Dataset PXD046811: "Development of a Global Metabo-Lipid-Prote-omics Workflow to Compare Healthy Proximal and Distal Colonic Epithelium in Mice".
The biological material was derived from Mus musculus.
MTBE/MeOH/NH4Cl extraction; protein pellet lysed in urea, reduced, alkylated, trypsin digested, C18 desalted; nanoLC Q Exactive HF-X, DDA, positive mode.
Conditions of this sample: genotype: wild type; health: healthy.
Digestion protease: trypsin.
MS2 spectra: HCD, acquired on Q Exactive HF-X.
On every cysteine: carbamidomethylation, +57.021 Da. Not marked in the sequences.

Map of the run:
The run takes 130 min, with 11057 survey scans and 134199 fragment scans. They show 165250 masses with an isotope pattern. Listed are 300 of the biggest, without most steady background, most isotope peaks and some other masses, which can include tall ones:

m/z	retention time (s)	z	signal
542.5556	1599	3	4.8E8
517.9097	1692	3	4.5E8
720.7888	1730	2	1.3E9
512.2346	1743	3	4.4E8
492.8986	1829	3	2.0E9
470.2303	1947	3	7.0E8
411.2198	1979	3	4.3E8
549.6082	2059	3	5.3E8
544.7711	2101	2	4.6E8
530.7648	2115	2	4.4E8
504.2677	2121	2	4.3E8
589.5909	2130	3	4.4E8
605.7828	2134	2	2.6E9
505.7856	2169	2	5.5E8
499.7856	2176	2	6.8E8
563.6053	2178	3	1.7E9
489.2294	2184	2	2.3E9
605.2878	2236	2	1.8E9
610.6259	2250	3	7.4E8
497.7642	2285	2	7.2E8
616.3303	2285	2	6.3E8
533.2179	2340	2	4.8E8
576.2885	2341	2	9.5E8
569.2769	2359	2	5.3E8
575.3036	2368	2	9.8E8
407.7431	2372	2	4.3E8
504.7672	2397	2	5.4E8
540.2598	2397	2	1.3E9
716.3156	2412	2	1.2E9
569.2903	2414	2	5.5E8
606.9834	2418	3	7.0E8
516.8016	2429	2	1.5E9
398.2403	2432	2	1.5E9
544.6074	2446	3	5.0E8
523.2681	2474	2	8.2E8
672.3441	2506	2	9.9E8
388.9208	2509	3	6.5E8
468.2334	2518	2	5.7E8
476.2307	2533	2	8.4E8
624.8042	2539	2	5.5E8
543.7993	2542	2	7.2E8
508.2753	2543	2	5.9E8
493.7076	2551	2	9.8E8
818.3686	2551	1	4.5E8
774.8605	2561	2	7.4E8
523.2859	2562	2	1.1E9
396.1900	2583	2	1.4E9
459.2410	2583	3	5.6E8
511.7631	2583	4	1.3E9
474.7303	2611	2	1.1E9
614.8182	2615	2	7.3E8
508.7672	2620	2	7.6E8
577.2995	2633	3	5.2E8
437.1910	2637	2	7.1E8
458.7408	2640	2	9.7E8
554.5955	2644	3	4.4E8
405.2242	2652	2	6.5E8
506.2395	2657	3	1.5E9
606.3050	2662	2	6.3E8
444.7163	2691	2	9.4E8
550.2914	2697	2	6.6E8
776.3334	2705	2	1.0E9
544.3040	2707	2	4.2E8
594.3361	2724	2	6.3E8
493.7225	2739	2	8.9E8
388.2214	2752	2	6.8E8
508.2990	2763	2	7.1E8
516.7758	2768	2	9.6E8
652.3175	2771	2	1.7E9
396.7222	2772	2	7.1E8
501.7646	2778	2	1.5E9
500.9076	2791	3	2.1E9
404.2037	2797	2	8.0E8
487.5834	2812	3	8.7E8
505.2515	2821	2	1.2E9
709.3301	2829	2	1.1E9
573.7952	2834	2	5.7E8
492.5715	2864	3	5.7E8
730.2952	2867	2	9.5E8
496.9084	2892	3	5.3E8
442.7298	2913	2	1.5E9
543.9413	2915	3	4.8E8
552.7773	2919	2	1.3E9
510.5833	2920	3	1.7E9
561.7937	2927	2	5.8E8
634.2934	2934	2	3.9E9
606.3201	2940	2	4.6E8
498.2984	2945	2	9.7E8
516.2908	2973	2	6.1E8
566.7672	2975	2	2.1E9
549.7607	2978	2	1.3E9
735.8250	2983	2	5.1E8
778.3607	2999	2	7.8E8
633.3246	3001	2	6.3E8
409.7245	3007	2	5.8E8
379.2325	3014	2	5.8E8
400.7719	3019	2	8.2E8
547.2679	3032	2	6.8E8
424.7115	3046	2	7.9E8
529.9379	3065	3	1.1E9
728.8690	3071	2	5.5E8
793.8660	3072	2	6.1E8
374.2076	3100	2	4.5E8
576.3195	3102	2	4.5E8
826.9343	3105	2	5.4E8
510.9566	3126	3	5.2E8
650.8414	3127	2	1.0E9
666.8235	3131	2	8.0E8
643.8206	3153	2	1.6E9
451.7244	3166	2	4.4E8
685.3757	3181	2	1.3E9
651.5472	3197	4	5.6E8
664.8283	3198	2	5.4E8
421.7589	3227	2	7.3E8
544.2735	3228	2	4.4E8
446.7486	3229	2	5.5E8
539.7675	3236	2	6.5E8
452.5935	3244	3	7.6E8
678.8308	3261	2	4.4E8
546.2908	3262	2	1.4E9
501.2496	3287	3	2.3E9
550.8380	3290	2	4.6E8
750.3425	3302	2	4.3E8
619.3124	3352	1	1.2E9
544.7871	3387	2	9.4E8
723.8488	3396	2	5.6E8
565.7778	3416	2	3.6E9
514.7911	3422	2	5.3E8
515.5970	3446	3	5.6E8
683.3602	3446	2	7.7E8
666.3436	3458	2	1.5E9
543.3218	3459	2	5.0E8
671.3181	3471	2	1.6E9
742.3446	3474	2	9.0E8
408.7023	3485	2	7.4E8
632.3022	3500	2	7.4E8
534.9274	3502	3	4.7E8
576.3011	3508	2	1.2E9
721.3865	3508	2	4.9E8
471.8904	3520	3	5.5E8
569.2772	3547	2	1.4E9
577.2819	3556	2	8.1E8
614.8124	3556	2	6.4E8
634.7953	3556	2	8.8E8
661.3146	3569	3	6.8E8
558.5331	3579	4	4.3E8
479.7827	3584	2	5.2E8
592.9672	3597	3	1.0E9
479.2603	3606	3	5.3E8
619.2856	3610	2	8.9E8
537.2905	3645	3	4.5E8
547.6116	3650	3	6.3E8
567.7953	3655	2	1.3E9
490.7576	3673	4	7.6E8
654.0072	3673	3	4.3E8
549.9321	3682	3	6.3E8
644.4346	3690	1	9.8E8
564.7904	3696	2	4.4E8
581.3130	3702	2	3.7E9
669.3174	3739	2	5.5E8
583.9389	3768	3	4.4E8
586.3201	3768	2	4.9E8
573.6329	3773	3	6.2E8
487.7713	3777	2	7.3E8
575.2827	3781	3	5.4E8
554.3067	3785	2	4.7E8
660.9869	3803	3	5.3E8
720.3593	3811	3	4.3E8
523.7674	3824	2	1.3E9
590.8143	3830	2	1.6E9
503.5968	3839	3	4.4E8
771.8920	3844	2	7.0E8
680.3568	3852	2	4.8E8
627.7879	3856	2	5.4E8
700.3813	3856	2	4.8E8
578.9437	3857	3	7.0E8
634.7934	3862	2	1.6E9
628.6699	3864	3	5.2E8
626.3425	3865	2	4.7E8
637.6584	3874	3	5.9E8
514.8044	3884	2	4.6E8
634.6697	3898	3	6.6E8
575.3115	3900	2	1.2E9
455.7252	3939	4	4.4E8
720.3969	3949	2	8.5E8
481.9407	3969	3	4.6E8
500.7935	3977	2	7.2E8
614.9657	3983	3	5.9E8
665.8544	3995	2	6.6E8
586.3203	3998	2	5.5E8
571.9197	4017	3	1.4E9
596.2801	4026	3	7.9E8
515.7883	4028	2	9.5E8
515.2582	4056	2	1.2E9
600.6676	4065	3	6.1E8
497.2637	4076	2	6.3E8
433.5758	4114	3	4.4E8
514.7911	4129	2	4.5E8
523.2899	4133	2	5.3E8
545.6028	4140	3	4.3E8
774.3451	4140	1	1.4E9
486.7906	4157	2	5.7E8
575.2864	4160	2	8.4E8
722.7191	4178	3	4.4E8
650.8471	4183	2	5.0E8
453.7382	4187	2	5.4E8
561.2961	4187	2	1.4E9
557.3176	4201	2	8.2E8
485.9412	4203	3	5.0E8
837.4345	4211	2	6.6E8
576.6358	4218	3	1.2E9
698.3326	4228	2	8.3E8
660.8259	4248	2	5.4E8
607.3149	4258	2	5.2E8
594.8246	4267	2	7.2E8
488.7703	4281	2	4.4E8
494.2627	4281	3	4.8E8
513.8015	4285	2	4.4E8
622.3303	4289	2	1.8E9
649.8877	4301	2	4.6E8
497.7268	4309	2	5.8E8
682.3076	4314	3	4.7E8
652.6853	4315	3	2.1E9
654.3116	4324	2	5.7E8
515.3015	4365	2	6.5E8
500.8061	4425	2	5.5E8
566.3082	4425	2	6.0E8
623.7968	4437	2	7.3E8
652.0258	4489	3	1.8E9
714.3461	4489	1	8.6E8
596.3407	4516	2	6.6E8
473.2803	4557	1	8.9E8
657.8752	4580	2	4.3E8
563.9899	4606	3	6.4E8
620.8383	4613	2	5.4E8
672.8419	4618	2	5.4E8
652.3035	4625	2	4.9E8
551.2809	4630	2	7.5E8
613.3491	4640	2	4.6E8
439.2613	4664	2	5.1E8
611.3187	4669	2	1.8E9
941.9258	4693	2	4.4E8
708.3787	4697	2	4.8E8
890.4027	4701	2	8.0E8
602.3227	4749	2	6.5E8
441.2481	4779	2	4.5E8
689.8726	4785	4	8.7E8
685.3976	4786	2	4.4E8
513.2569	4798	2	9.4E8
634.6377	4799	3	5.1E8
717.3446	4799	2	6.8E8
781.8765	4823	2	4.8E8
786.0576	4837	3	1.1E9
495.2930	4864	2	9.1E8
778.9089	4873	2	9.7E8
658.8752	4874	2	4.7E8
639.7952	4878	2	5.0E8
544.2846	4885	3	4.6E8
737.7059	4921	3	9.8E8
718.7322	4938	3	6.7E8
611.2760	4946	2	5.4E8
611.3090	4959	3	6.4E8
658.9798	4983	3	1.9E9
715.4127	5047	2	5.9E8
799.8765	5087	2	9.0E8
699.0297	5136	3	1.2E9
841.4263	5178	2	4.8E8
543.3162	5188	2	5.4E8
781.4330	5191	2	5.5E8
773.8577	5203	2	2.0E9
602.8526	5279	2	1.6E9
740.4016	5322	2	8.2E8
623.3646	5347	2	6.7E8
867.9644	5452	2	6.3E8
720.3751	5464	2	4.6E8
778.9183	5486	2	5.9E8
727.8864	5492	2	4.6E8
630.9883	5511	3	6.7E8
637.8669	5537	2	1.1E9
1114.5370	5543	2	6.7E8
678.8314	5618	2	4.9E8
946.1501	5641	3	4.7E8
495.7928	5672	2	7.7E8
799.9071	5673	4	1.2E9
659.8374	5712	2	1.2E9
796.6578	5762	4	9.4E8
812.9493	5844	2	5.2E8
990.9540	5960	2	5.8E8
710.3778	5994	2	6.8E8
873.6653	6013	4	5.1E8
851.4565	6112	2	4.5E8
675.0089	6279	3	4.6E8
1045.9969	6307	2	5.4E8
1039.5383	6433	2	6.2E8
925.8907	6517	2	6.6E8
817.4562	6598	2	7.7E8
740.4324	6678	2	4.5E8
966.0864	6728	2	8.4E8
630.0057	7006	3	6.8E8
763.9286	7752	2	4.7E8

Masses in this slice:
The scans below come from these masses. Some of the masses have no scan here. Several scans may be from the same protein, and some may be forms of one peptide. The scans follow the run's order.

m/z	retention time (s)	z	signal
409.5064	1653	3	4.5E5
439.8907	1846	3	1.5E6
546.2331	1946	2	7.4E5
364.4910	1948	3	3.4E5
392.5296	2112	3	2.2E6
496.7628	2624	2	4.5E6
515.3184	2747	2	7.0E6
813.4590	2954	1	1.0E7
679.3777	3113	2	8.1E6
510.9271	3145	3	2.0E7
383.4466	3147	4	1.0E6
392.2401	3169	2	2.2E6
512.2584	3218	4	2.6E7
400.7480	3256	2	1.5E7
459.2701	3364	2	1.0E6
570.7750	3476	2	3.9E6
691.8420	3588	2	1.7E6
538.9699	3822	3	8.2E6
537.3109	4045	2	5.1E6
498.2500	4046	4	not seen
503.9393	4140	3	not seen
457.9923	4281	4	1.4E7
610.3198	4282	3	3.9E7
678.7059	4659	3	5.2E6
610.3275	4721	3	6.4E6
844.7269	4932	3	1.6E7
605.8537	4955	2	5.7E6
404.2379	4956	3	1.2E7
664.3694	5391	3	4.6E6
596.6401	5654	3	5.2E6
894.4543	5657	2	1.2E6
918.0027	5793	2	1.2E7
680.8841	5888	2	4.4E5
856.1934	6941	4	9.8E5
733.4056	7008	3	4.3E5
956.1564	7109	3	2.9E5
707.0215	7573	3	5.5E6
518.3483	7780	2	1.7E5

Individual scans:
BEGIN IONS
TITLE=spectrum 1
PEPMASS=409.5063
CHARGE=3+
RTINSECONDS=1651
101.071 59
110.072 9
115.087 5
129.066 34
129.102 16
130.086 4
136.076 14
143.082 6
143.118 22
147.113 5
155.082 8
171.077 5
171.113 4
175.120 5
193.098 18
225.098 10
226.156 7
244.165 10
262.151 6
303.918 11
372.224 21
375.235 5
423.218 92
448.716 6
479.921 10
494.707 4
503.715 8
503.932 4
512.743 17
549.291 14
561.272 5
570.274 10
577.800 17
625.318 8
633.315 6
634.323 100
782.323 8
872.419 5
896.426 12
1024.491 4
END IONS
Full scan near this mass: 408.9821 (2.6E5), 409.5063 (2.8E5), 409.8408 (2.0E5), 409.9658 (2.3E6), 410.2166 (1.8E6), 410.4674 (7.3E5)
Ion assignments: y1 +R at 175.12, y2 +S at 262.15, y3 +L at 375.24, y6 +SCC at 782.32, y8(2+) +SH at 503.72, y8-H2O(2+) at 494.71, a2 at 193.10, imm H at 110.07, imm Y at 136.08
Likeliest peptide: GYSHSCCLSR - fairly confident, 90%

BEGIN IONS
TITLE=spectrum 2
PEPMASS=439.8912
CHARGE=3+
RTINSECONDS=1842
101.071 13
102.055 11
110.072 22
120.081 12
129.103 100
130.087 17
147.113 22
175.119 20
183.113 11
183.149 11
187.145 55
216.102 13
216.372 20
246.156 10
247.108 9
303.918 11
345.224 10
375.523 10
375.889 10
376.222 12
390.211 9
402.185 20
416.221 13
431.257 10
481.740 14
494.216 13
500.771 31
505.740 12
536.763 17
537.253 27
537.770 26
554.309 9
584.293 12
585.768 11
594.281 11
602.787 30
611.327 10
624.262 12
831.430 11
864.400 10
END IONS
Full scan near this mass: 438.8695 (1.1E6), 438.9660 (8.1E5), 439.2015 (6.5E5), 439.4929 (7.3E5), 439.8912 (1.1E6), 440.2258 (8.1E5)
Ion assignments: y1 +R at 175.12, y2 +A at 246.16, y3 +V at 345.22, y7 at 831.43, y7(2+) at 416.22, y8(2+) +M at 481.74, y10(2+) +NQ at 602.79, b9(2+) at 536.76, y9-NH3(2+) at 537.25, y10-NH3(2+) at 594.28, imm Q at 101.07
Likeliest peptide: LNQMDQDKVAR - confident, 99%

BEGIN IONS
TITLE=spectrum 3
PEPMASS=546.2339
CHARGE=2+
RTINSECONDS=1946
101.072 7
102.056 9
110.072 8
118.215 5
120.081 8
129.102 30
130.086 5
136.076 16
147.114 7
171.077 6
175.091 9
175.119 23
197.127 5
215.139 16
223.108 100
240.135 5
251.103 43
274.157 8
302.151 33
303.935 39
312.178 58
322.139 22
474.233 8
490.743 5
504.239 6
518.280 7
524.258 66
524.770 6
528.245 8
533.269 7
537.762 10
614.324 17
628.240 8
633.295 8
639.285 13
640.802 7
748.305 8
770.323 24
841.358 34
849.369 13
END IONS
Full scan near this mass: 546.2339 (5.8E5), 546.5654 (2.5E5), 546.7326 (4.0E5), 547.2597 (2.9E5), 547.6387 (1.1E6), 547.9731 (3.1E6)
Ion assignments: y1 +R at 175.12, y2 +H at 312.18, y4 +PD at 524.26, y5 +D at 639.29, y6 +M at 770.32, y7 +A at 841.36, b2 +SY at 251.10, b3 +A at 322.14, a2 at 223.11, imm H at 110.07, imm Y at 136.08
Likeliest peptide: SYAMDPDHR - confident, 99%

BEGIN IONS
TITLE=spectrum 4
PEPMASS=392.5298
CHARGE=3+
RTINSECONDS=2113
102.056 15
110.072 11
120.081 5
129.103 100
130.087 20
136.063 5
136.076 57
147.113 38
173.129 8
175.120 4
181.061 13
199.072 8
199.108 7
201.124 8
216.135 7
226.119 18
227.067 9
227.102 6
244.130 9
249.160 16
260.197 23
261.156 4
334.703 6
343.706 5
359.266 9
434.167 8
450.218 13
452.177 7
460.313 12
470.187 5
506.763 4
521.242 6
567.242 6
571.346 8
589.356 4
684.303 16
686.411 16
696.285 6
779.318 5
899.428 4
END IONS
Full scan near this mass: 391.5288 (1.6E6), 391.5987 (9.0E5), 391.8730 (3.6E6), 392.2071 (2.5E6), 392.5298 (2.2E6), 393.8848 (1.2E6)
Ion assignments: y1 +K at 147.11, y2 +N at 261.16, y4 +EM at 521.24, y5 +Y at 684.30, y7 +SK at 899.43, y7(2+) at 450.22, y8(2+) +I at 506.76, y1-H2O at 129.10, y1-NH3 at 130.09, y2-NH3 at 244.13, a2 at 249.16, imm E at 102.06, imm Y at 136.08
Likeliest peptide: YISKYEMNK - confident, 99%

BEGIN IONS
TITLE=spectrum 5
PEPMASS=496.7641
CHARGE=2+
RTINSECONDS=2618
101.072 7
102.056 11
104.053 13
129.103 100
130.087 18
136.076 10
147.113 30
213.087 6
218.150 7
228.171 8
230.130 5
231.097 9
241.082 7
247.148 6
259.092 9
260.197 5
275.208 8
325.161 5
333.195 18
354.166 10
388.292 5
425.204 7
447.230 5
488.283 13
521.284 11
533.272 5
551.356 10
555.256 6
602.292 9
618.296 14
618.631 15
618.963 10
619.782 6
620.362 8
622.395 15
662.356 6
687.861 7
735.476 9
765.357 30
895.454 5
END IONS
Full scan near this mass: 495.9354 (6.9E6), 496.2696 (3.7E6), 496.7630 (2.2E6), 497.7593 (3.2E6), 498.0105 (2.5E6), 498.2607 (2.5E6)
Ion assignments: y1 +K at 147.11, y2 +W at 333.20, y5 +GPD at 602.29, y6 +Y at 765.36, y7(2+) +K at 447.23, b2 +VK at 228.17, y1-H2O at 129.10, y1-NH3 at 130.09, imm Y at 136.08
Likeliest peptide: VKYGPDWK - confident, 99%
Probable second peptide in the scan: EELAYLKK, 2+, precursor 497.29. Ions: b2 at 259.09, y2 at 275.21, y3 at 388.29, y4 at 551.36, y5 at 622.40, y6 at 735.48

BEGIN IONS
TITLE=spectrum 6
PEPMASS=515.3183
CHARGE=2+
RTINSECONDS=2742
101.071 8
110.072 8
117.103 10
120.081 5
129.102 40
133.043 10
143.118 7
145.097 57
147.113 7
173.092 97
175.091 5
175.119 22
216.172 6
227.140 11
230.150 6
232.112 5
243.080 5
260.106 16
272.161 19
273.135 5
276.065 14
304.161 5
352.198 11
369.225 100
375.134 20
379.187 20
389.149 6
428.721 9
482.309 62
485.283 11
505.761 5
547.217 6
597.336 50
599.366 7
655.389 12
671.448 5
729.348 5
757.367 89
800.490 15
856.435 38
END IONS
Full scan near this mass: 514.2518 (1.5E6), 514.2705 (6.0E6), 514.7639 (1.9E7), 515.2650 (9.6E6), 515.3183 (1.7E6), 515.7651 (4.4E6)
Ion assignments: y1 +K at 147.11, y6 at 671.45, y7 +E at 800.49, b2 +TK at 230.15, y1-H2O at 129.10, imm Q at 101.07
Likeliest peptide: TKEAVQLLK - leaning, 75%
Probable second peptide in the scan: TAVCDIPPR, 2+, precursor 514.76. Ions: b2 at 173.09, y1 at 175.12, b3 at 272.16, y3 at 369.23, y4 at 482.31, b5 at 547.22, y5 at 597.34, y6 at 757.37, y7 at 856.44

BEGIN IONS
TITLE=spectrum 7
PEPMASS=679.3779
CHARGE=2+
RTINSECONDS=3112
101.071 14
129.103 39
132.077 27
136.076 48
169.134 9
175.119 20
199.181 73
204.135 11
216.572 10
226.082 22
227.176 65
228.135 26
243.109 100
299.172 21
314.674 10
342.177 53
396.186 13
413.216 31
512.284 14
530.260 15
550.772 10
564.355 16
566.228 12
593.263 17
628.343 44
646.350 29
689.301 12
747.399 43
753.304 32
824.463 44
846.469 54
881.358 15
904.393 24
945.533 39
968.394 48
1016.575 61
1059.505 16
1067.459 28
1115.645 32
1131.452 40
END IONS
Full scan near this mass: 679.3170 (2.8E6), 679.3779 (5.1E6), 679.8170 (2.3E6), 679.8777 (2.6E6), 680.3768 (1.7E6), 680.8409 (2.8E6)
Ion assignments: y2 +GK at 204.14, y8 at 646.35, y9 +T at 747.40, y10 +V at 846.47, y11 +V at 945.53, y12 +A at 1016.58, y13 +V at 1115.65, b2 +NQ at 243.11, b3 +V at 342.18, b4 +A at 413.22, b5 +V at 512.28, y1-H2O at 129.10, y8-H2O at 628.34, y8-H2O(2+) at 314.67, b2-NH3 at 226.08, b4-NH3 at 396.19, internal QV at 228.14, internal QVA at 299.17, imm Q at 101.07
Likeliest peptide: NQVAVVTGGGTGIGK - confident, 99%
Probable second peptide in the scan: ILYSQCGDVM(ox)R, 2+, precursor 679.32. Ions: y1 at 175.12, b2 at 227.18, y6 at 753.30, y7 at 881.36, y8 at 968.39, y9 at 1131.45

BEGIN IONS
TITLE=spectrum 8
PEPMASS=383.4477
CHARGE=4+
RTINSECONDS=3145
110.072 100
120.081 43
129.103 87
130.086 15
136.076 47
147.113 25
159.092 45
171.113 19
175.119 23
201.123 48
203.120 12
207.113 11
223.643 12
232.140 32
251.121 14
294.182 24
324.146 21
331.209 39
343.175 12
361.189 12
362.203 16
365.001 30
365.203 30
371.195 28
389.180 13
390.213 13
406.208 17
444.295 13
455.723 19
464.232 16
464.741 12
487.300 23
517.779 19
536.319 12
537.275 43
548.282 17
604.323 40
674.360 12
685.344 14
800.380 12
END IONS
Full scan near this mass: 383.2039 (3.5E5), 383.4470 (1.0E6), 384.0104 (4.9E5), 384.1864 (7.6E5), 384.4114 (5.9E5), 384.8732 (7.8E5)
Ion assignments: y1 +R at 175.12, y2 +G at 232.14, y3 +V at 331.21, y4 +I at 444.30, y5 +C at 604.32, y6(2+) +H at 371.20, b3 +KYN at 406.21, b7(2+) at 464.23, b3-NH3 at 389.18, internal WH at 324.15, imm H at 110.07, imm Y at 136.08, imm W at 159.09
Likeliest peptide: KYNPTWHCIVGR - confident, 99%

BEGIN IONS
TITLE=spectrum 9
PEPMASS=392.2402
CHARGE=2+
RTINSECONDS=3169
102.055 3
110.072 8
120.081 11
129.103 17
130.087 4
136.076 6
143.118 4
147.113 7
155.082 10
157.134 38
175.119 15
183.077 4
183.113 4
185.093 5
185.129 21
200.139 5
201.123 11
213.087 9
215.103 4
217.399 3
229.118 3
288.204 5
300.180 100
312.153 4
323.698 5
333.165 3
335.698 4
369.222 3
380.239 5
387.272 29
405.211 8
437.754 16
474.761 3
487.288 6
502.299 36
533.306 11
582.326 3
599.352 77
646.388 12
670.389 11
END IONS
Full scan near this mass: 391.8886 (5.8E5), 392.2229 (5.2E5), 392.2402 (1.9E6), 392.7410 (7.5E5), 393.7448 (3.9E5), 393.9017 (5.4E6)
Ion assignments: y1 +R at 175.12, y2 +L at 288.20, y3 +V at 387.27, y4 +D at 502.30, y5 +P at 599.35, y5(2+) at 300.18, y6 +A at 670.39, y6(2+) at 335.70, b2 +IA at 185.13, y5-NH3 at 582.33, a2 at 157.13, internal PD-CO at 185.09, internal PD at 213.09, internal DV at 215.10
Likeliest peptide: IAPDVLR - fairly confident, 95%

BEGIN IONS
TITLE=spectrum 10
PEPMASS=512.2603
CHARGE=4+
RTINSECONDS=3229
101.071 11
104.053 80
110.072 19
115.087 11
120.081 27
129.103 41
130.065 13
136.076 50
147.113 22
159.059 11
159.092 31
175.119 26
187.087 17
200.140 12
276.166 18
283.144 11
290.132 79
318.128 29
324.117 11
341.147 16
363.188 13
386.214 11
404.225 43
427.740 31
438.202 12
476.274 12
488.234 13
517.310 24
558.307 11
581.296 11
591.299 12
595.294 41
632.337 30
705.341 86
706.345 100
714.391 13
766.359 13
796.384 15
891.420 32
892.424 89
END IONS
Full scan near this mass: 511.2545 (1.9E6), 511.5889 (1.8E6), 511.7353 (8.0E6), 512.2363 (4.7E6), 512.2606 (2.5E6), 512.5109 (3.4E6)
Ion assignments: y1 +R at 175.12, y2 +T at 276.17, y3 +Q at 404.23, y4 +L at 517.31, y5 +D at 632.34, b9(2+) at 595.29, y3-H2O at 386.21, internal PQD at 341.15, imm Q at 101.07, imm H at 110.07, imm Y at 136.08, imm W at 159.09
Likeliest peptide: KYKAPDHWYPQDLQTR - fairly confident, 90%
Probable second peptide in the scan: MWNDLSEK, 2+, precursor 511.74. Ions: y1 at 147.11, b2 at 318.13, y3 at 363.19, y4 at 476.27, y5 at 591.30, y6 at 705.34, y7 at 891.42

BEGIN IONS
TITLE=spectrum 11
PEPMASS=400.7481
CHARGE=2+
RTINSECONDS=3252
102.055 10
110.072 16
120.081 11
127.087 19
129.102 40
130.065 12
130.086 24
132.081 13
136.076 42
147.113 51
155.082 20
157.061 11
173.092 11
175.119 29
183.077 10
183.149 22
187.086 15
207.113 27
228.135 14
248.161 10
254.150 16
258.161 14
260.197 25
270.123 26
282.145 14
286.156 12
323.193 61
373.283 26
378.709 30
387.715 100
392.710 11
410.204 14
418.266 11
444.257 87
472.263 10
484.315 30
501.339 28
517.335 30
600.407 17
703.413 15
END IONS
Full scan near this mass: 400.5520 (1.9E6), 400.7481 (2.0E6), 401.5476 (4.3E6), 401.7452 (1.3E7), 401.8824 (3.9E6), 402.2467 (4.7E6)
Ion assignments: y1 +K at 147.11, y2 +L at 260.20, y3 +L at 373.28, y4 +Q at 501.34, y5 +V at 600.41, y1-H2O at 129.10, y1-NH3 at 130.09, y4-NH3 at 484.32, b2-H2O at 183.08, b3-H2O at 282.15, b4-H2O at 410.20, a1 at 102.06, a2 at 173.09
Likeliest peptide: EAVQLLK - confident, 99%

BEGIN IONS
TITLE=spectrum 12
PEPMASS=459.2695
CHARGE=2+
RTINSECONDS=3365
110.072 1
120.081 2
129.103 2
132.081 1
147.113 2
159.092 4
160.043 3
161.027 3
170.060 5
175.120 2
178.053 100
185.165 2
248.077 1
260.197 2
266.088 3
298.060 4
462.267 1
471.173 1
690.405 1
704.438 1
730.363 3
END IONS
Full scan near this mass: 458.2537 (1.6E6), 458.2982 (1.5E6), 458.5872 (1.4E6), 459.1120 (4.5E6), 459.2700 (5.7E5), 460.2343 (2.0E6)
Ion assignments: y1 +K at 147.11, y2 +L at 260.20, y6 at 690.41, y1-H2O at 129.10
Likeliest peptide: INTIESLK - leaning, 80%; alternatively LNTLESLK - doubtful, 10%
The sequence fits with Ile and with Leu.

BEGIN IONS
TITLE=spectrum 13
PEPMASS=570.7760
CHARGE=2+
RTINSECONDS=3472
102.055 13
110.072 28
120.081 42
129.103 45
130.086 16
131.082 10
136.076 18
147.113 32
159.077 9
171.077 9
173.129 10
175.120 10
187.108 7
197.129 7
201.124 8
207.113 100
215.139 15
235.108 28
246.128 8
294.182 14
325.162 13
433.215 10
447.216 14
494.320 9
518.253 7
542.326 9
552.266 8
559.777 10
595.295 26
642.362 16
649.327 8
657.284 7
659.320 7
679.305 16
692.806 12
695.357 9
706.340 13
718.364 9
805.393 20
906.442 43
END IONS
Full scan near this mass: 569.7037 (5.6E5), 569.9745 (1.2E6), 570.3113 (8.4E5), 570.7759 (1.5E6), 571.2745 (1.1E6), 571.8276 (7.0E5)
Ion assignments: y1 +K at 147.11, y6 at 718.36, y7 +S at 805.39, y8 +T at 906.44, b2 +SF at 235.11, y1-H2O at 129.10, y1-NH3 at 130.09, y9-H2O(2+) at 518.25, a2 at 207.11, imm E at 102.06, imm F at 120.08
Likeliest peptide: SFTSEDDLVK - fairly confident, 90%

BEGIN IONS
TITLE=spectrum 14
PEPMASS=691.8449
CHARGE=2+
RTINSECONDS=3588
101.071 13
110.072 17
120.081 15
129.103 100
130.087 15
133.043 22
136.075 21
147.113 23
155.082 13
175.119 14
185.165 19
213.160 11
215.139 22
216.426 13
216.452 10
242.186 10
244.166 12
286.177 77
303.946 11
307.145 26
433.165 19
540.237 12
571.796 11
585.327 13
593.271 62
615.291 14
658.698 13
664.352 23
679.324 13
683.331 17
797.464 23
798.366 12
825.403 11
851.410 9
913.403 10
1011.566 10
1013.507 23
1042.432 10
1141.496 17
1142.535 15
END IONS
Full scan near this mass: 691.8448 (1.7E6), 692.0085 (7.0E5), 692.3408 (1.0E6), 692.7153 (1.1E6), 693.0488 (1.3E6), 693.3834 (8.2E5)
Ion assignments: y1 +K at 147.11, y2 +C at 307.15, y7 at 798.37, y8 +N(deam) at 913.40, y9 +E at 1042.43, y10 +V at 1141.50, b2 +KL at 242.19, b5 +VEN(deam) at 585.33, y1-H2O at 129.10, y1-NH3 at 130.09, precursor-NH3(2+) at 683.33, imm F at 120.08, imm C(cam) at 133.04
Likeliest peptide: KLVEN(deam)GGMFVCK - confident, 99%

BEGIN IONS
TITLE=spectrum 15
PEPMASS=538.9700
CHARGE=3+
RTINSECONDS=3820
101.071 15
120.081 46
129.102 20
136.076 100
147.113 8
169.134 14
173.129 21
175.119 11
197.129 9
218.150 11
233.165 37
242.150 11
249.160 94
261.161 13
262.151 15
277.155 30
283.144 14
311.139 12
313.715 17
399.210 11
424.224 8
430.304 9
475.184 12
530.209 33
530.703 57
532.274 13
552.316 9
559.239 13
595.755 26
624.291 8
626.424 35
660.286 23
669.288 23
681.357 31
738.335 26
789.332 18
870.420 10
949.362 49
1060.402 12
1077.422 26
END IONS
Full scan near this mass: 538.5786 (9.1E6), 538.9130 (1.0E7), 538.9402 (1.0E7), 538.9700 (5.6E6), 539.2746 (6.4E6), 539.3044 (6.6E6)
Ion assignments: y1 +K at 147.11, y2 +A at 218.15, y4 +VL at 430.30, y6 +PV at 626.42, y6(2+) at 313.72, y1-H2O at 129.10, b8-H2O at 870.42
Likeliest peptide: ESATEEKLTPVVLAK - fairly confident, 90%
Probable second peptide in the scan: LYFLQCETCHSR, 3+, precursor 538.58. Ions: y1 at 175.12, y2 at 262.15, b2 at 277.16, y3 at 399.21, b3 at 424.22, y4 at 559.24, y5 at 660.29, y6 at 789.33, y7 at 949.36, y8 at 1077.42

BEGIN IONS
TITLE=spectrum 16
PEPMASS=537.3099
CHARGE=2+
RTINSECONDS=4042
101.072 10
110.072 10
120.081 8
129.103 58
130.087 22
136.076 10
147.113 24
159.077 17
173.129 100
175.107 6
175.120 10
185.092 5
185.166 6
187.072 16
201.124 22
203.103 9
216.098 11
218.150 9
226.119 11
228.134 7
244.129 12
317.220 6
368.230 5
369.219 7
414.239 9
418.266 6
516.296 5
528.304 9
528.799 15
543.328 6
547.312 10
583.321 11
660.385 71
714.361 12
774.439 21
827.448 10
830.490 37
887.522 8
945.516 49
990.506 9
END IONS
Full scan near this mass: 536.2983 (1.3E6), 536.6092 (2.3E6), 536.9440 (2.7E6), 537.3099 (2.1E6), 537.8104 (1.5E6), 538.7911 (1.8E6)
Ion assignments: y1 +R at 175.12, y5 at 660.39, y7 +GI at 830.49, y8 +N(deam) at 945.52, b2 +KN(deam) at 244.13, b4 +GI at 414.24, b2-H2O at 226.12, precursor-H2O(2+) at 528.30, precursor-NH3(2+) at 528.80, imm Q at 101.07, imm F at 120.08
Likeliest peptide: KN(deam)GIPFQLR - confident, 99%

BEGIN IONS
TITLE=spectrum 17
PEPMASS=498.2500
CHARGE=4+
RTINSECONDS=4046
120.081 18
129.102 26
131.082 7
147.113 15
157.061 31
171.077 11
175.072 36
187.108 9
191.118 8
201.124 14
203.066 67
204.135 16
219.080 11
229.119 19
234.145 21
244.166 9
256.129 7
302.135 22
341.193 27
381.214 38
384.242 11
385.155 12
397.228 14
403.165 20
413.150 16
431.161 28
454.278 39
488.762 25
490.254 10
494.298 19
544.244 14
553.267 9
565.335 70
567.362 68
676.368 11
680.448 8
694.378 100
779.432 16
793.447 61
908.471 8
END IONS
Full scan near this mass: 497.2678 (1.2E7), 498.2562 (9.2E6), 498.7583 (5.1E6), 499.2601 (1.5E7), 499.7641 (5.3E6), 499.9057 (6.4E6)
Ion assignments: y1 +K at 147.11, y1-H2O at 129.10, a2 at 219.08, imm F at 120.08
Likeliest peptide: DMYKVEPLAFHGTPEQK - tentative, 50%; alternatively DIVEETRELSPEQSTAGK with an M+1 precursor - doubtful, 15%
Different peptides fit this precursor.
Probable second peptide in the scan: SDVEAIFSK, 2+, precursor 498.26. Ions: b2 at 203.07, y2 at 234.15, b3 at 302.14, y3 at 381.21, y4 at 494.30, y5 at 565.34, y6 at 694.38, y7 at 793.45, y8 at 908.47

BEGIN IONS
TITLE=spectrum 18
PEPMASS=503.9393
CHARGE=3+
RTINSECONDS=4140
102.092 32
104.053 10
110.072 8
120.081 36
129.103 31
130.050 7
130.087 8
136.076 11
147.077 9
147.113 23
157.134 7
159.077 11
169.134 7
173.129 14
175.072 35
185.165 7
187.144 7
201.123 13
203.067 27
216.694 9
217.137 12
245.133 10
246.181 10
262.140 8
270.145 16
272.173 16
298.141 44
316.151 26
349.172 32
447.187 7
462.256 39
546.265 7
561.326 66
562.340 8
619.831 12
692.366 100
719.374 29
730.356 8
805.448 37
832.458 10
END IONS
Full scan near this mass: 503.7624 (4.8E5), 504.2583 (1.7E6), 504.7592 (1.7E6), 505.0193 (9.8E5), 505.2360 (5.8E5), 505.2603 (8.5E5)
Ion assignments: y1 +K at 147.11, y2 +V at 246.18, y11(2+) at 619.83, b2 +TG at 159.08, y1-H2O at 129.10, y1-NH3 at 130.09, b7-H2O at 719.37, imm H at 110.07
Likeliest peptide: TGLSQLHNALNDVK - fairly confident, 90%

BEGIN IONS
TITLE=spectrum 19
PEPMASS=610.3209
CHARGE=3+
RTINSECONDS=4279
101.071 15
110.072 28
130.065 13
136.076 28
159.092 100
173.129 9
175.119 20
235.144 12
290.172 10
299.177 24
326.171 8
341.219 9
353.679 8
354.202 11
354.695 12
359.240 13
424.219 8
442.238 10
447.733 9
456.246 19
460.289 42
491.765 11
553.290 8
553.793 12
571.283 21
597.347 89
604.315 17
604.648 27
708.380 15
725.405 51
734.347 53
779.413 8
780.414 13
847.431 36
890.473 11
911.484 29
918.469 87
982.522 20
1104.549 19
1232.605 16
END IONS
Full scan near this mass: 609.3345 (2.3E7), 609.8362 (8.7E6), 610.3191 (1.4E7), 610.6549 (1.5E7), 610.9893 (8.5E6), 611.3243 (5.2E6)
Ion assignments: y1 +R at 175.12, y3 +AL at 359.24, y4 +T at 460.29, y5 +H at 597.35, y5(2+) at 299.18, y6 +Q at 725.41, y7 +W at 911.48, y7(2+) at 456.25, y8 +A at 982.52, y8(2+) at 491.77, b4 at 442.24, b5 +E at 571.28, b6 +Y at 734.35, b7 +L at 847.43, b7(2+) at 424.22, b8 +A at 918.47, b9 +W at 1104.55, b10 +Q at 1232.61, y5-H2O(2+) at 290.17, y6-NH3 at 708.38, y6-H2O(2+) at 354.20, y6-NH3(2+) at 354.70, y7-NH3(2+) at 447.73, a8 at 890.47, precursor-H2O(3+) at 604.32, precursor-NH3(3+) at 604.65, imm Q at 101.07, imm H at 110.07, imm Y at 136.08, imm W at 159.09
Likeliest peptide: ARVDEYLAWQHTALR - confident, 99%

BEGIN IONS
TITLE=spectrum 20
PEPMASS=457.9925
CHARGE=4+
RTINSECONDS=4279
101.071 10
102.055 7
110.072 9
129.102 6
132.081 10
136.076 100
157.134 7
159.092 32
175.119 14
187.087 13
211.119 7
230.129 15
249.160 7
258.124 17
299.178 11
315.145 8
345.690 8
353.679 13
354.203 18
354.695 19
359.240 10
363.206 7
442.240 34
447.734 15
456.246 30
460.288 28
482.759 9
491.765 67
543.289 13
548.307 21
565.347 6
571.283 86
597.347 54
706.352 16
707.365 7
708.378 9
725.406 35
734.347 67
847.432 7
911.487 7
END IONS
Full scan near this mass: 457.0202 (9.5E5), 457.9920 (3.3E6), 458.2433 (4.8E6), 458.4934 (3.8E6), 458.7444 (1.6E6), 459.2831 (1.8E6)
Same neutral mass as scan 19, at another charge and at about the same time. Shared peaks include scan 19's y3, y4, y5, y5(2+), y6, y7, y7(2+) and y8(2+).
Ion assignments: y1 +R at 175.12, y3 +AL at 359.24, y4 +T at 460.29, y5 +H at 597.35, y5(2+) at 299.18, y6 +Q at 725.41, y6(2+) at 363.21, y7 +W at 911.49, y7(2+) at 456.25, y8(2+) +A at 491.77, y9(2+) +L at 548.31, b4 at 442.24, b5 +E at 571.28, b6 +Y at 734.35, b7 +L at 847.43, y6-NH3 at 708.38, y6-H2O(2+) at 354.20, y6-NH3(2+) at 354.70, y7-NH3(2+) at 447.73, y8-H2O(2+) at 482.76, b2-NH3 at 211.12, a5 at 543.29, a6 at 706.35, internal AW-CO at 230.13, internal AW at 258.12, internal WQ at 315.15, imm Q at 101.07, imm E at 102.06, imm H at 110.07, imm Y at 136.08, imm W at 159.09
Likeliest peptide: ARVDEYLAWQHTALR - confident, 99%

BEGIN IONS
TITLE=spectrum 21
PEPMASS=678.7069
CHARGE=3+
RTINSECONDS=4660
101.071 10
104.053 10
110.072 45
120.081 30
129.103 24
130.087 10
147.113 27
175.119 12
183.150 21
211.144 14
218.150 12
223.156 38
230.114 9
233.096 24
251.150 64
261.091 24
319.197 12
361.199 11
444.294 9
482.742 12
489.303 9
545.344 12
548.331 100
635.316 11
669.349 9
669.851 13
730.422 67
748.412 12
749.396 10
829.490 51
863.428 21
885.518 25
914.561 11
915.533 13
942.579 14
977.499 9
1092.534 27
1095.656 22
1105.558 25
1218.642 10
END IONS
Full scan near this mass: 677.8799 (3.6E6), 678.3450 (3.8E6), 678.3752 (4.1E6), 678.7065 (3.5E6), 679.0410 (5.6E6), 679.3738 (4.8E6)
Ion assignments: y1 +R at 175.12, y4 +GVI at 444.29, y5 +T at 545.34, y7 +GQ at 730.42, y8 +V at 829.49, y9 +I at 942.58, b5 at 635.32, b7 +LD at 863.43, b8(2+) +T at 482.74, b9 +Q at 1092.53, b2-NH3(2+) at 120.08, imm Q at 101.07
Likeliest peptide: VRDTYLDTQIVGQTGVIR - confident, 99%
Probable second peptide in the scan: HLQDLMEGLTAK, 2+, precursor 678.35. Ions: y1 at 147.11, y2 at 218.15, b2 at 251.15, y3 at 319.20, y5 at 489.30, y9 at 977.50, y10 at 1105.56, y11 at 1218.64

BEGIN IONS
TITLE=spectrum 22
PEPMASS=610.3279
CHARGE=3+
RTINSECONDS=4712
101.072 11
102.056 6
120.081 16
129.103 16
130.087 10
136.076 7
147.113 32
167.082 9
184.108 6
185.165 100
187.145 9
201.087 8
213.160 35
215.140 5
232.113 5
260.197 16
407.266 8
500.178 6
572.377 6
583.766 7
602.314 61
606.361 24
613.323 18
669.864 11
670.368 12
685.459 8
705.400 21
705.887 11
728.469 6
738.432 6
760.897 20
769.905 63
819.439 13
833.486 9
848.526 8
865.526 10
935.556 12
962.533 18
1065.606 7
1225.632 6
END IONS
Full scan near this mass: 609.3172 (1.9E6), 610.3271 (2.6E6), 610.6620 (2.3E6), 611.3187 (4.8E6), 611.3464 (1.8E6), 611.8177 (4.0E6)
Ion assignments: y1 +K at 147.11, y2 +L at 260.20, y3(2+) +L at 187.15, y6 +AAG at 572.38, y7 +L at 685.46, y8 +Y at 848.53, y9 +S at 935.56, y1-H2O at 129.10, y1-NH3 at 130.09, imm Q at 101.07, imm Y at 136.08
Likeliest peptide: M(ox)GSWKTGQSYLAAGLLK with an M+2 precursor - leaning, 75%; alternatively MGSW(ox)KTGQSYLAAGLLK with an M+2 precursor - doubtful, 15%
The doubt is over which residue is modified.

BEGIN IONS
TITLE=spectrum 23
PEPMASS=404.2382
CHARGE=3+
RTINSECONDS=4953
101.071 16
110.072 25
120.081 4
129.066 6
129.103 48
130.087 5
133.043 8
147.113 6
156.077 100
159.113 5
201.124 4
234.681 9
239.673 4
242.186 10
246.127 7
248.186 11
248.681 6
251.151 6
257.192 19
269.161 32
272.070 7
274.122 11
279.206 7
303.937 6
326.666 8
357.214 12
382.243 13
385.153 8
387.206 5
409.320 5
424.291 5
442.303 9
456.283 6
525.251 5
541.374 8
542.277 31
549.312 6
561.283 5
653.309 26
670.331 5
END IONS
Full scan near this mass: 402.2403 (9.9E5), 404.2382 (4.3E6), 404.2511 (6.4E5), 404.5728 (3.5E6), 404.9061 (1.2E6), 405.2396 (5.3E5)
Ion assignments: y1 +H at 156.08, y2 +L at 269.16, y3 +L at 382.24, y4 +C at 542.28, y5 +Q at 670.33, y9(2+) at 549.31, b2 +LK at 242.19, b4 +LS at 442.30, b5 +V at 541.37, y2-H2O at 251.15, y5-NH3 at 653.31, b4-H2O at 424.29, internal LS at 201.12, internal CL-CO at 246.13, internal CL at 274.12, internal CLL at 387.21, imm Q at 101.07, imm H at 110.07, imm C(cam) at 133.04
Likeliest peptide: LKLSVQCLLH - confident, 99%

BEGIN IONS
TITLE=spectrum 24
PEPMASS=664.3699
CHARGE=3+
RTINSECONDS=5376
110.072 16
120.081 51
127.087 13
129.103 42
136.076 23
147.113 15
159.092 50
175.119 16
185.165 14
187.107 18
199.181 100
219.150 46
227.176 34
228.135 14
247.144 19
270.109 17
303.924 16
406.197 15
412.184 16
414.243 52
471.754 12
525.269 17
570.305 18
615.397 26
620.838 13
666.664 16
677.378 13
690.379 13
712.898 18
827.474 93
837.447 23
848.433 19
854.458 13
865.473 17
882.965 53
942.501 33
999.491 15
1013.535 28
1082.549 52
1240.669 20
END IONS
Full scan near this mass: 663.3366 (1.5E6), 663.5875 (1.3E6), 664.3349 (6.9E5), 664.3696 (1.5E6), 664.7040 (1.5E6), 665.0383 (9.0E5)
Ion assignments: y1 +R at 175.12, y6 at 615.40, y8 +PD at 827.47, y8(2+) at 414.24, y9 +D at 942.50, y9(2+) at 471.75, y10 +A at 1013.54, y12 +NL at 1240.67, y12(2+) at 620.84, y13(2+) +I at 677.38, y14(2+) +A at 712.90, y17(2+) +PDA at 854.46, y18(2+) +G at 882.97, b2 +LL at 227.18, b9 at 865.47, a2 at 199.18, internal IN at 228.14, internal GPD at 270.11, internal PDGALA at 525.27
Likeliest peptide: LLGPDAAINLADPDGALAKR - confident, 99%

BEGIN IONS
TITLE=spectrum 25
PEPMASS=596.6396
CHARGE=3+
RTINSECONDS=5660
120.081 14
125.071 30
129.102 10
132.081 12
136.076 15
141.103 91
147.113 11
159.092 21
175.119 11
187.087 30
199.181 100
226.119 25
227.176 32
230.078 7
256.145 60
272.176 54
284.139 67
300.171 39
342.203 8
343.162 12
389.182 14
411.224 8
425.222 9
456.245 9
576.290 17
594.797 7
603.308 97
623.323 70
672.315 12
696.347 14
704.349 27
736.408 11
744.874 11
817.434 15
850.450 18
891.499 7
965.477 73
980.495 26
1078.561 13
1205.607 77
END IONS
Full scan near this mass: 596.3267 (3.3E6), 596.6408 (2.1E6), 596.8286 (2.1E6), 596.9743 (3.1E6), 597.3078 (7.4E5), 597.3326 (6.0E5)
Ion assignments: y1 +R at 175.12, y4 +TYH at 576.29, y5 +Q at 704.35, y6 +I at 817.43, y7 +Y at 980.50, y9 +PQ at 1205.61, y9(2+) at 603.31, y10(2+) +W at 696.35, y11(2+) +P at 744.87, b2 +LW at 300.17, y9-NH3(2+) at 594.80, a2 at 272.18, internal PQY at 389.18, internal PWPQY at 672.32, imm Y at 136.08, imm W at 159.09
Likeliest peptide: LWPWPQYIQTYHR - confident, 99%

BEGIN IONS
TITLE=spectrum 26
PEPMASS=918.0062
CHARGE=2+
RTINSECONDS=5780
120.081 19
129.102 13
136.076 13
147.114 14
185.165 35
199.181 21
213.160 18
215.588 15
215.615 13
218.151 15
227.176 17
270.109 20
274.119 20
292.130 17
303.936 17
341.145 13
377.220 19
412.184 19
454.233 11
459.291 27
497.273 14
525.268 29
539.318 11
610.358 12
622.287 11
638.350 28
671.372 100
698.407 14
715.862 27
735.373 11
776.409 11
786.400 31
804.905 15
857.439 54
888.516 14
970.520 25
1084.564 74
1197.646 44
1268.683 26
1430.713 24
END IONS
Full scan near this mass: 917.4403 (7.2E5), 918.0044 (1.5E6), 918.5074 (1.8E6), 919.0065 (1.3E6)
Compared with scan 24, this peptide measures about 156.09 Da lighter. Shared peaks include that scan's b2. Moved by the same mass, divided by the ion's charge: that scan's y8 to 671.37 (y7 here), y9 to 786.40 (y8 here), y10 to 857.44 (y9 here), y12 to 1084.56 (y11 here), y17(2+) to 776.41 (y16(2+) here).
Ion assignments: y1 +K at 147.11, y2 +A at 218.15, y5 +GAL at 459.29, y7 +PD at 671.37, y8 +D at 786.40, y9 +A at 857.44, y10 +L at 970.52, y11 +N at 1084.56, y12 +I at 1197.65, y13 +A at 1268.68, y16(2+) +PDA at 776.41, y17(2+) +G at 804.91, b2 +LL at 227.18, b7 at 638.35, y1-H2O at 129.10, a2 at 199.18, a7 at 610.36, internal GPD at 270.11, internal GPDA at 341.15, internal PDGAL at 454.23, internal PDGALA at 525.27
Likeliest peptide: LLGPDAAINLADPDGALAK - fairly confident, 90%

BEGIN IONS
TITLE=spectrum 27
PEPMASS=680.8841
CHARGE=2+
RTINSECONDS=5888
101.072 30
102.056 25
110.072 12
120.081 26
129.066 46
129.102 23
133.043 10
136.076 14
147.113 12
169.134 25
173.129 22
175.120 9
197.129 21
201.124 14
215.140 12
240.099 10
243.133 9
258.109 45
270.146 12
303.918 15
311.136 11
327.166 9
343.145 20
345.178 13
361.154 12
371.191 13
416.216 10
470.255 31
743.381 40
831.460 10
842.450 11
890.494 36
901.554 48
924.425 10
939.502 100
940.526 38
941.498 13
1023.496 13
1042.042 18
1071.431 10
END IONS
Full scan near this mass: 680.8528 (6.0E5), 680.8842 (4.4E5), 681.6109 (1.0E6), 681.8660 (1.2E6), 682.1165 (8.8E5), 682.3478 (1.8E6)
Ion assignments: y1 +K at 147.11, y8 at 901.55, b2 +LS at 201.12, b3 +C at 361.15, y1-H2O at 129.10, b3-H2O at 343.15, a2 at 173.13, imm F at 120.08, imm C(cam) at 133.04
Likeliest peptide: LSCVPVLIFANK - fairly confident, 90%

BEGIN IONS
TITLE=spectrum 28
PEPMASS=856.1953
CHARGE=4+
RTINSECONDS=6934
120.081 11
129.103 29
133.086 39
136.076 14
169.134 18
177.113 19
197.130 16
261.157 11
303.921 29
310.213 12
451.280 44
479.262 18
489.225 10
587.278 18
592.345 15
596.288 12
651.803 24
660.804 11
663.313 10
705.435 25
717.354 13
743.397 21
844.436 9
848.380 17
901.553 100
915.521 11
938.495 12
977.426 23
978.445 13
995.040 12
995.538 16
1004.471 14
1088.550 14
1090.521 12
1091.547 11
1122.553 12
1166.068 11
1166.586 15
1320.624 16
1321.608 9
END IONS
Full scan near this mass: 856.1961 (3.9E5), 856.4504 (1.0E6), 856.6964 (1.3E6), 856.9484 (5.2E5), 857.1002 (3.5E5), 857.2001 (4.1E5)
Ion assignments: y2 +NK at 261.16, y4 +FA at 479.26, y5 +I at 592.35, y6 +L at 705.44, y8 +PV at 901.55, y8(2+) at 451.28, y16(2+) at 938.50, y17(2+) +L at 995.04, b5 at 663.31, b7 +GQ at 848.38, b8 +E at 977.43, b8(2+) at 489.23, b9 +L at 1090.52, b10(2+) +T at 596.29, b11 +E at 1320.62, b11(2+) at 660.80, b12(2+) +L at 717.35, y1-H2O at 129.10, b10-H2O(2+) at 587.28, b11-H2O(2+) at 651.80, b19-H2O(2+) at 1122.55, internal VP-CO at 169.13, internal VP at 197.13, internal PVL at 310.21, imm F at 120.08, y17(2+)+i at 995.54
Likeliest peptide: RFEETGQELTELLEEEKLSCVPVLIFANK - fairly confident, 90%

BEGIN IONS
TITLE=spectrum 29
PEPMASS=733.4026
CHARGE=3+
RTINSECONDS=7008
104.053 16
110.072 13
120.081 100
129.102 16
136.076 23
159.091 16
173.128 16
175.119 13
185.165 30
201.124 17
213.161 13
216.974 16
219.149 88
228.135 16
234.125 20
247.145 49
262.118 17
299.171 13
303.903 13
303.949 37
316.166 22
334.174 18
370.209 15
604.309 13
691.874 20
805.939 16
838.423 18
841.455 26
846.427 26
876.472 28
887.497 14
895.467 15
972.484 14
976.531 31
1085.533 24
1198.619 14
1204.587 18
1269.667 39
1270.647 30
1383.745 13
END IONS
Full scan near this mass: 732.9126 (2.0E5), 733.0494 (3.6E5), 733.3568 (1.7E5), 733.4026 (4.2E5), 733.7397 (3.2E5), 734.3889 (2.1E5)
Ion assignments: y10 at 1085.53, y11 +I at 1198.62, y12 +A at 1269.67, y13(2+) +I at 691.87, y17(2+) at 876.47, y19(2+) +SL at 976.53, b2 +VF at 247.15, b3 +S at 334.17, y1-H2O at 129.10, b3-H2O at 316.17, a2 at 219.15, internal SL-CO at 173.13, internal VL-CO at 185.17, internal SL at 201.12, internal VL at 213.16, internal NL at 228.14, internal ANL at 299.17, internal LAAN at 370.21, imm H at 110.07, imm F at 120.08
Likeliest peptide: VFSLAANLIAIDSHVLCGAVK - fairly confident, 90%

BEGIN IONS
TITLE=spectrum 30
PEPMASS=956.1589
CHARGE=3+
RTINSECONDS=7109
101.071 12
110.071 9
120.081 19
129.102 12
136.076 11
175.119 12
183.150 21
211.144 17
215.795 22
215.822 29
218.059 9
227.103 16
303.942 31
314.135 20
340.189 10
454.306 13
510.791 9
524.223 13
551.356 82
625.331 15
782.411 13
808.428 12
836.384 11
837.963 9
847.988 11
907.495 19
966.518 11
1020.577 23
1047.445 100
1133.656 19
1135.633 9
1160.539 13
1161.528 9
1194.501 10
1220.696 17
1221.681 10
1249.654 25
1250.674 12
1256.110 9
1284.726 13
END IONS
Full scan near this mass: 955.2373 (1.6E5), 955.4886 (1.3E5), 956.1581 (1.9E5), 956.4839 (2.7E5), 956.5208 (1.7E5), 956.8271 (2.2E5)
Ion assignments: y1 +R at 175.12, y9 at 1047.45, y9(2+) at 524.22, y10 +I at 1160.54, b7 at 808.43, b8 +V at 907.50, b9 +L at 1020.58, b9(2+) at 510.79, b10 +I at 1133.66, b11 +S at 1220.70, internal SPE at 314.14, imm Q at 101.07, imm H at 110.07, imm F at 120.08
Likeliest peptide: SQTHLQIVLISPELFIPVEDDAMDR - fairly confident, 90%

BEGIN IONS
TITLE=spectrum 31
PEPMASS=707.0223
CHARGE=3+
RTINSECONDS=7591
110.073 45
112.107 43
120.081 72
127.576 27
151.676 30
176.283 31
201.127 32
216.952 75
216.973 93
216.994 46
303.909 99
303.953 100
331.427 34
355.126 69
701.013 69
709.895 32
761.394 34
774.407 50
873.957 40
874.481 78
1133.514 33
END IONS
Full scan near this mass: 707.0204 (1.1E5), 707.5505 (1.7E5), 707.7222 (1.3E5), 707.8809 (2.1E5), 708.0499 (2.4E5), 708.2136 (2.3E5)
Ion assignments: none made
Likeliest peptide: no reliable match

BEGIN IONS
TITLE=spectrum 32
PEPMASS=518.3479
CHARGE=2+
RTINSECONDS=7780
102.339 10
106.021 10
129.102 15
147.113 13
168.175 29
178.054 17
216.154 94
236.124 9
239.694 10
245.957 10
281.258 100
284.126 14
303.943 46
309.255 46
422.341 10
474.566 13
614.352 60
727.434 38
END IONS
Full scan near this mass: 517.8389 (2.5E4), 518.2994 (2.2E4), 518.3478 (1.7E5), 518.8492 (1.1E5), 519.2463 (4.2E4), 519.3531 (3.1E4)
Ion assignments: none made
Likeliest peptide: none found

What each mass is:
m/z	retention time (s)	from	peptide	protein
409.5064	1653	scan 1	GYSHSCCLSR	Dpp8
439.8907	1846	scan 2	LNQMDQDKVAR	Mcm2
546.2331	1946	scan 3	SYAMDPDHR	Ap3b1
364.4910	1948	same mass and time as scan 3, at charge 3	SYAMDPDHR	Ap3b1
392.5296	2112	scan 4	YISKYEMNK	C3
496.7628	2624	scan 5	VKYGPDWK	Hexa
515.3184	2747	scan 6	TKEAVQLLK (uncertain)	Rpl4, if the peptide is right
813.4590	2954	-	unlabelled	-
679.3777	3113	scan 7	NQVAVVTGGGTGIGK	Pecr
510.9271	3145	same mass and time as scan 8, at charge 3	KYNPTWHCIVGR	Dynll2 (or a close relative)
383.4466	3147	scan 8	KYNPTWHCIVGR	Dynll2 (or a close relative)
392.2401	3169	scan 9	IAPDVLR	Ap3b1 (or a close relative)
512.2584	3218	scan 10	KYKAPDHWYPQDLQTR	Gstt3
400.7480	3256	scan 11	EAVQLLK	Rpl4
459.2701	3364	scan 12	INTIESLK (I or L uncertain)	Exoc3 (or a close relative)
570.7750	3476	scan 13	SFTSEDDLVK	Ap3b1
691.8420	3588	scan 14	KLVEN(deam)GGMFVCK	Supt5h
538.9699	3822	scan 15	ESATEEKLTPVVLAK	Dctn2
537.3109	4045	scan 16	KN(deam)GIPFQLR	Gstt3
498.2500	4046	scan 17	DMYKVEPLAFHGTPEQK (uncertain)	Hexa, if the peptide is right
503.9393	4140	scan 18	TGLSQLHNALNDVK	Exoc3
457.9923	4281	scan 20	ARVDEYLAWQHTALR	Gstt3
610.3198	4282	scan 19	ARVDEYLAWQHTALR	Gstt3
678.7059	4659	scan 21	VRDTYLDTQIVGQTGVIR	Supt5h
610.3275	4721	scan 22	M(ox)GSWKTGQSYLAAGLLK with an M+2 precursor (site uncertain)	Pecr
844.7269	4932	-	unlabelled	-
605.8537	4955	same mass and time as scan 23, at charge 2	LKLSVQCLLH	Gstt3
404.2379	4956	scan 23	LKLSVQCLLH	Gstt3
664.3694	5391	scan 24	LLGPDAAINLADPDGALAKR	Dctn2
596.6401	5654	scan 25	LWPWPQYIQTYHR	Hexa
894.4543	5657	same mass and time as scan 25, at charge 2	LWPWPQYIQTYHR	Hexa
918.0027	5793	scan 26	LLGPDAAINLADPDGALAK	Dctn2
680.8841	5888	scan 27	LSCVPVLIFANK	Arl3
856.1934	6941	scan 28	RFEETGQELTELLEEEKLSCVPVLIFANK	Arl3
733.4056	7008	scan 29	VFSLAANLIAIDSHVLCGAVK	C3
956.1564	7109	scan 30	SQTHLQIVLISPELFIPVEDDAMDR	Dpp8
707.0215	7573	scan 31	unlabelled	-
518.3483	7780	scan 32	unlabelled	-

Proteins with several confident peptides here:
- Scans 1 and 30: 2 peptides of Dipeptidyl peptidase 8 (Dpp8, Q80YA7). These scans cover residues 392-416 and 564-573 of its 892 residues.
- Scans 3, 9 and 13: 3 peptides of AP-3 complex subunit beta-1 (Ap3b1, Q9Z1T1). These scans cover residues 291-299, 514-520 and 525-534 of its 1105 residues. 1 of the peptides could also come from a close relative.
- Scans 4 and 29: 2 peptides of Complement C3 (C3, P01027). These scans cover residues 1085-1105 and 1428-1436 of its 1663 residues.
- Scans 5 and 25: 2 peptides of Beta-hexosaminidase subunit alpha (Hexa, P29416). These scans cover residues 23-35 and 424-431 of its 528 residues. Scan 17 may belong here too.
- Scans 7 and 22: 2 peptides of Peroxisomal trans-2-enoyl-CoA reductase (Pecr, Q99MZ7). These scans cover residues 1-32 of its 303 residues.
- Scans 10, 16, 19, 20 and 23: 4 peptides of Glutathione S-transferase theta-3 (Gstt3, Q99L20). These scans cover residues 23-31, 77-107 and 232-241 of its 241 residues.
- Scans 12 and 18: 2 peptides of Exocyst complex component 3 (Exoc3, Q6KAR6). These scans cover residues 70-83 and 100-107 of its 755 residues. 1 of the peptides could also come from a close relative.
- Scans 14 and 21: 2 peptides of Transcription elongation factor SPT5 (Supt5h, O55201). These scans cover residues 626-637 and 982-999 of its 1082 residues.
- Scans 15, 24 and 26: 3 peptides of Dynactin subunit 2 (Dctn2, Q99KJ8). These scans cover residues 126-140 and 157-176 of its 402 residues.
- Scans 27 and 28: 2 peptides of ADP-ribosylation factor-like protein 3 (Arl3, Q9WUL7). These scans cover residues 99-127 of its 182 residues.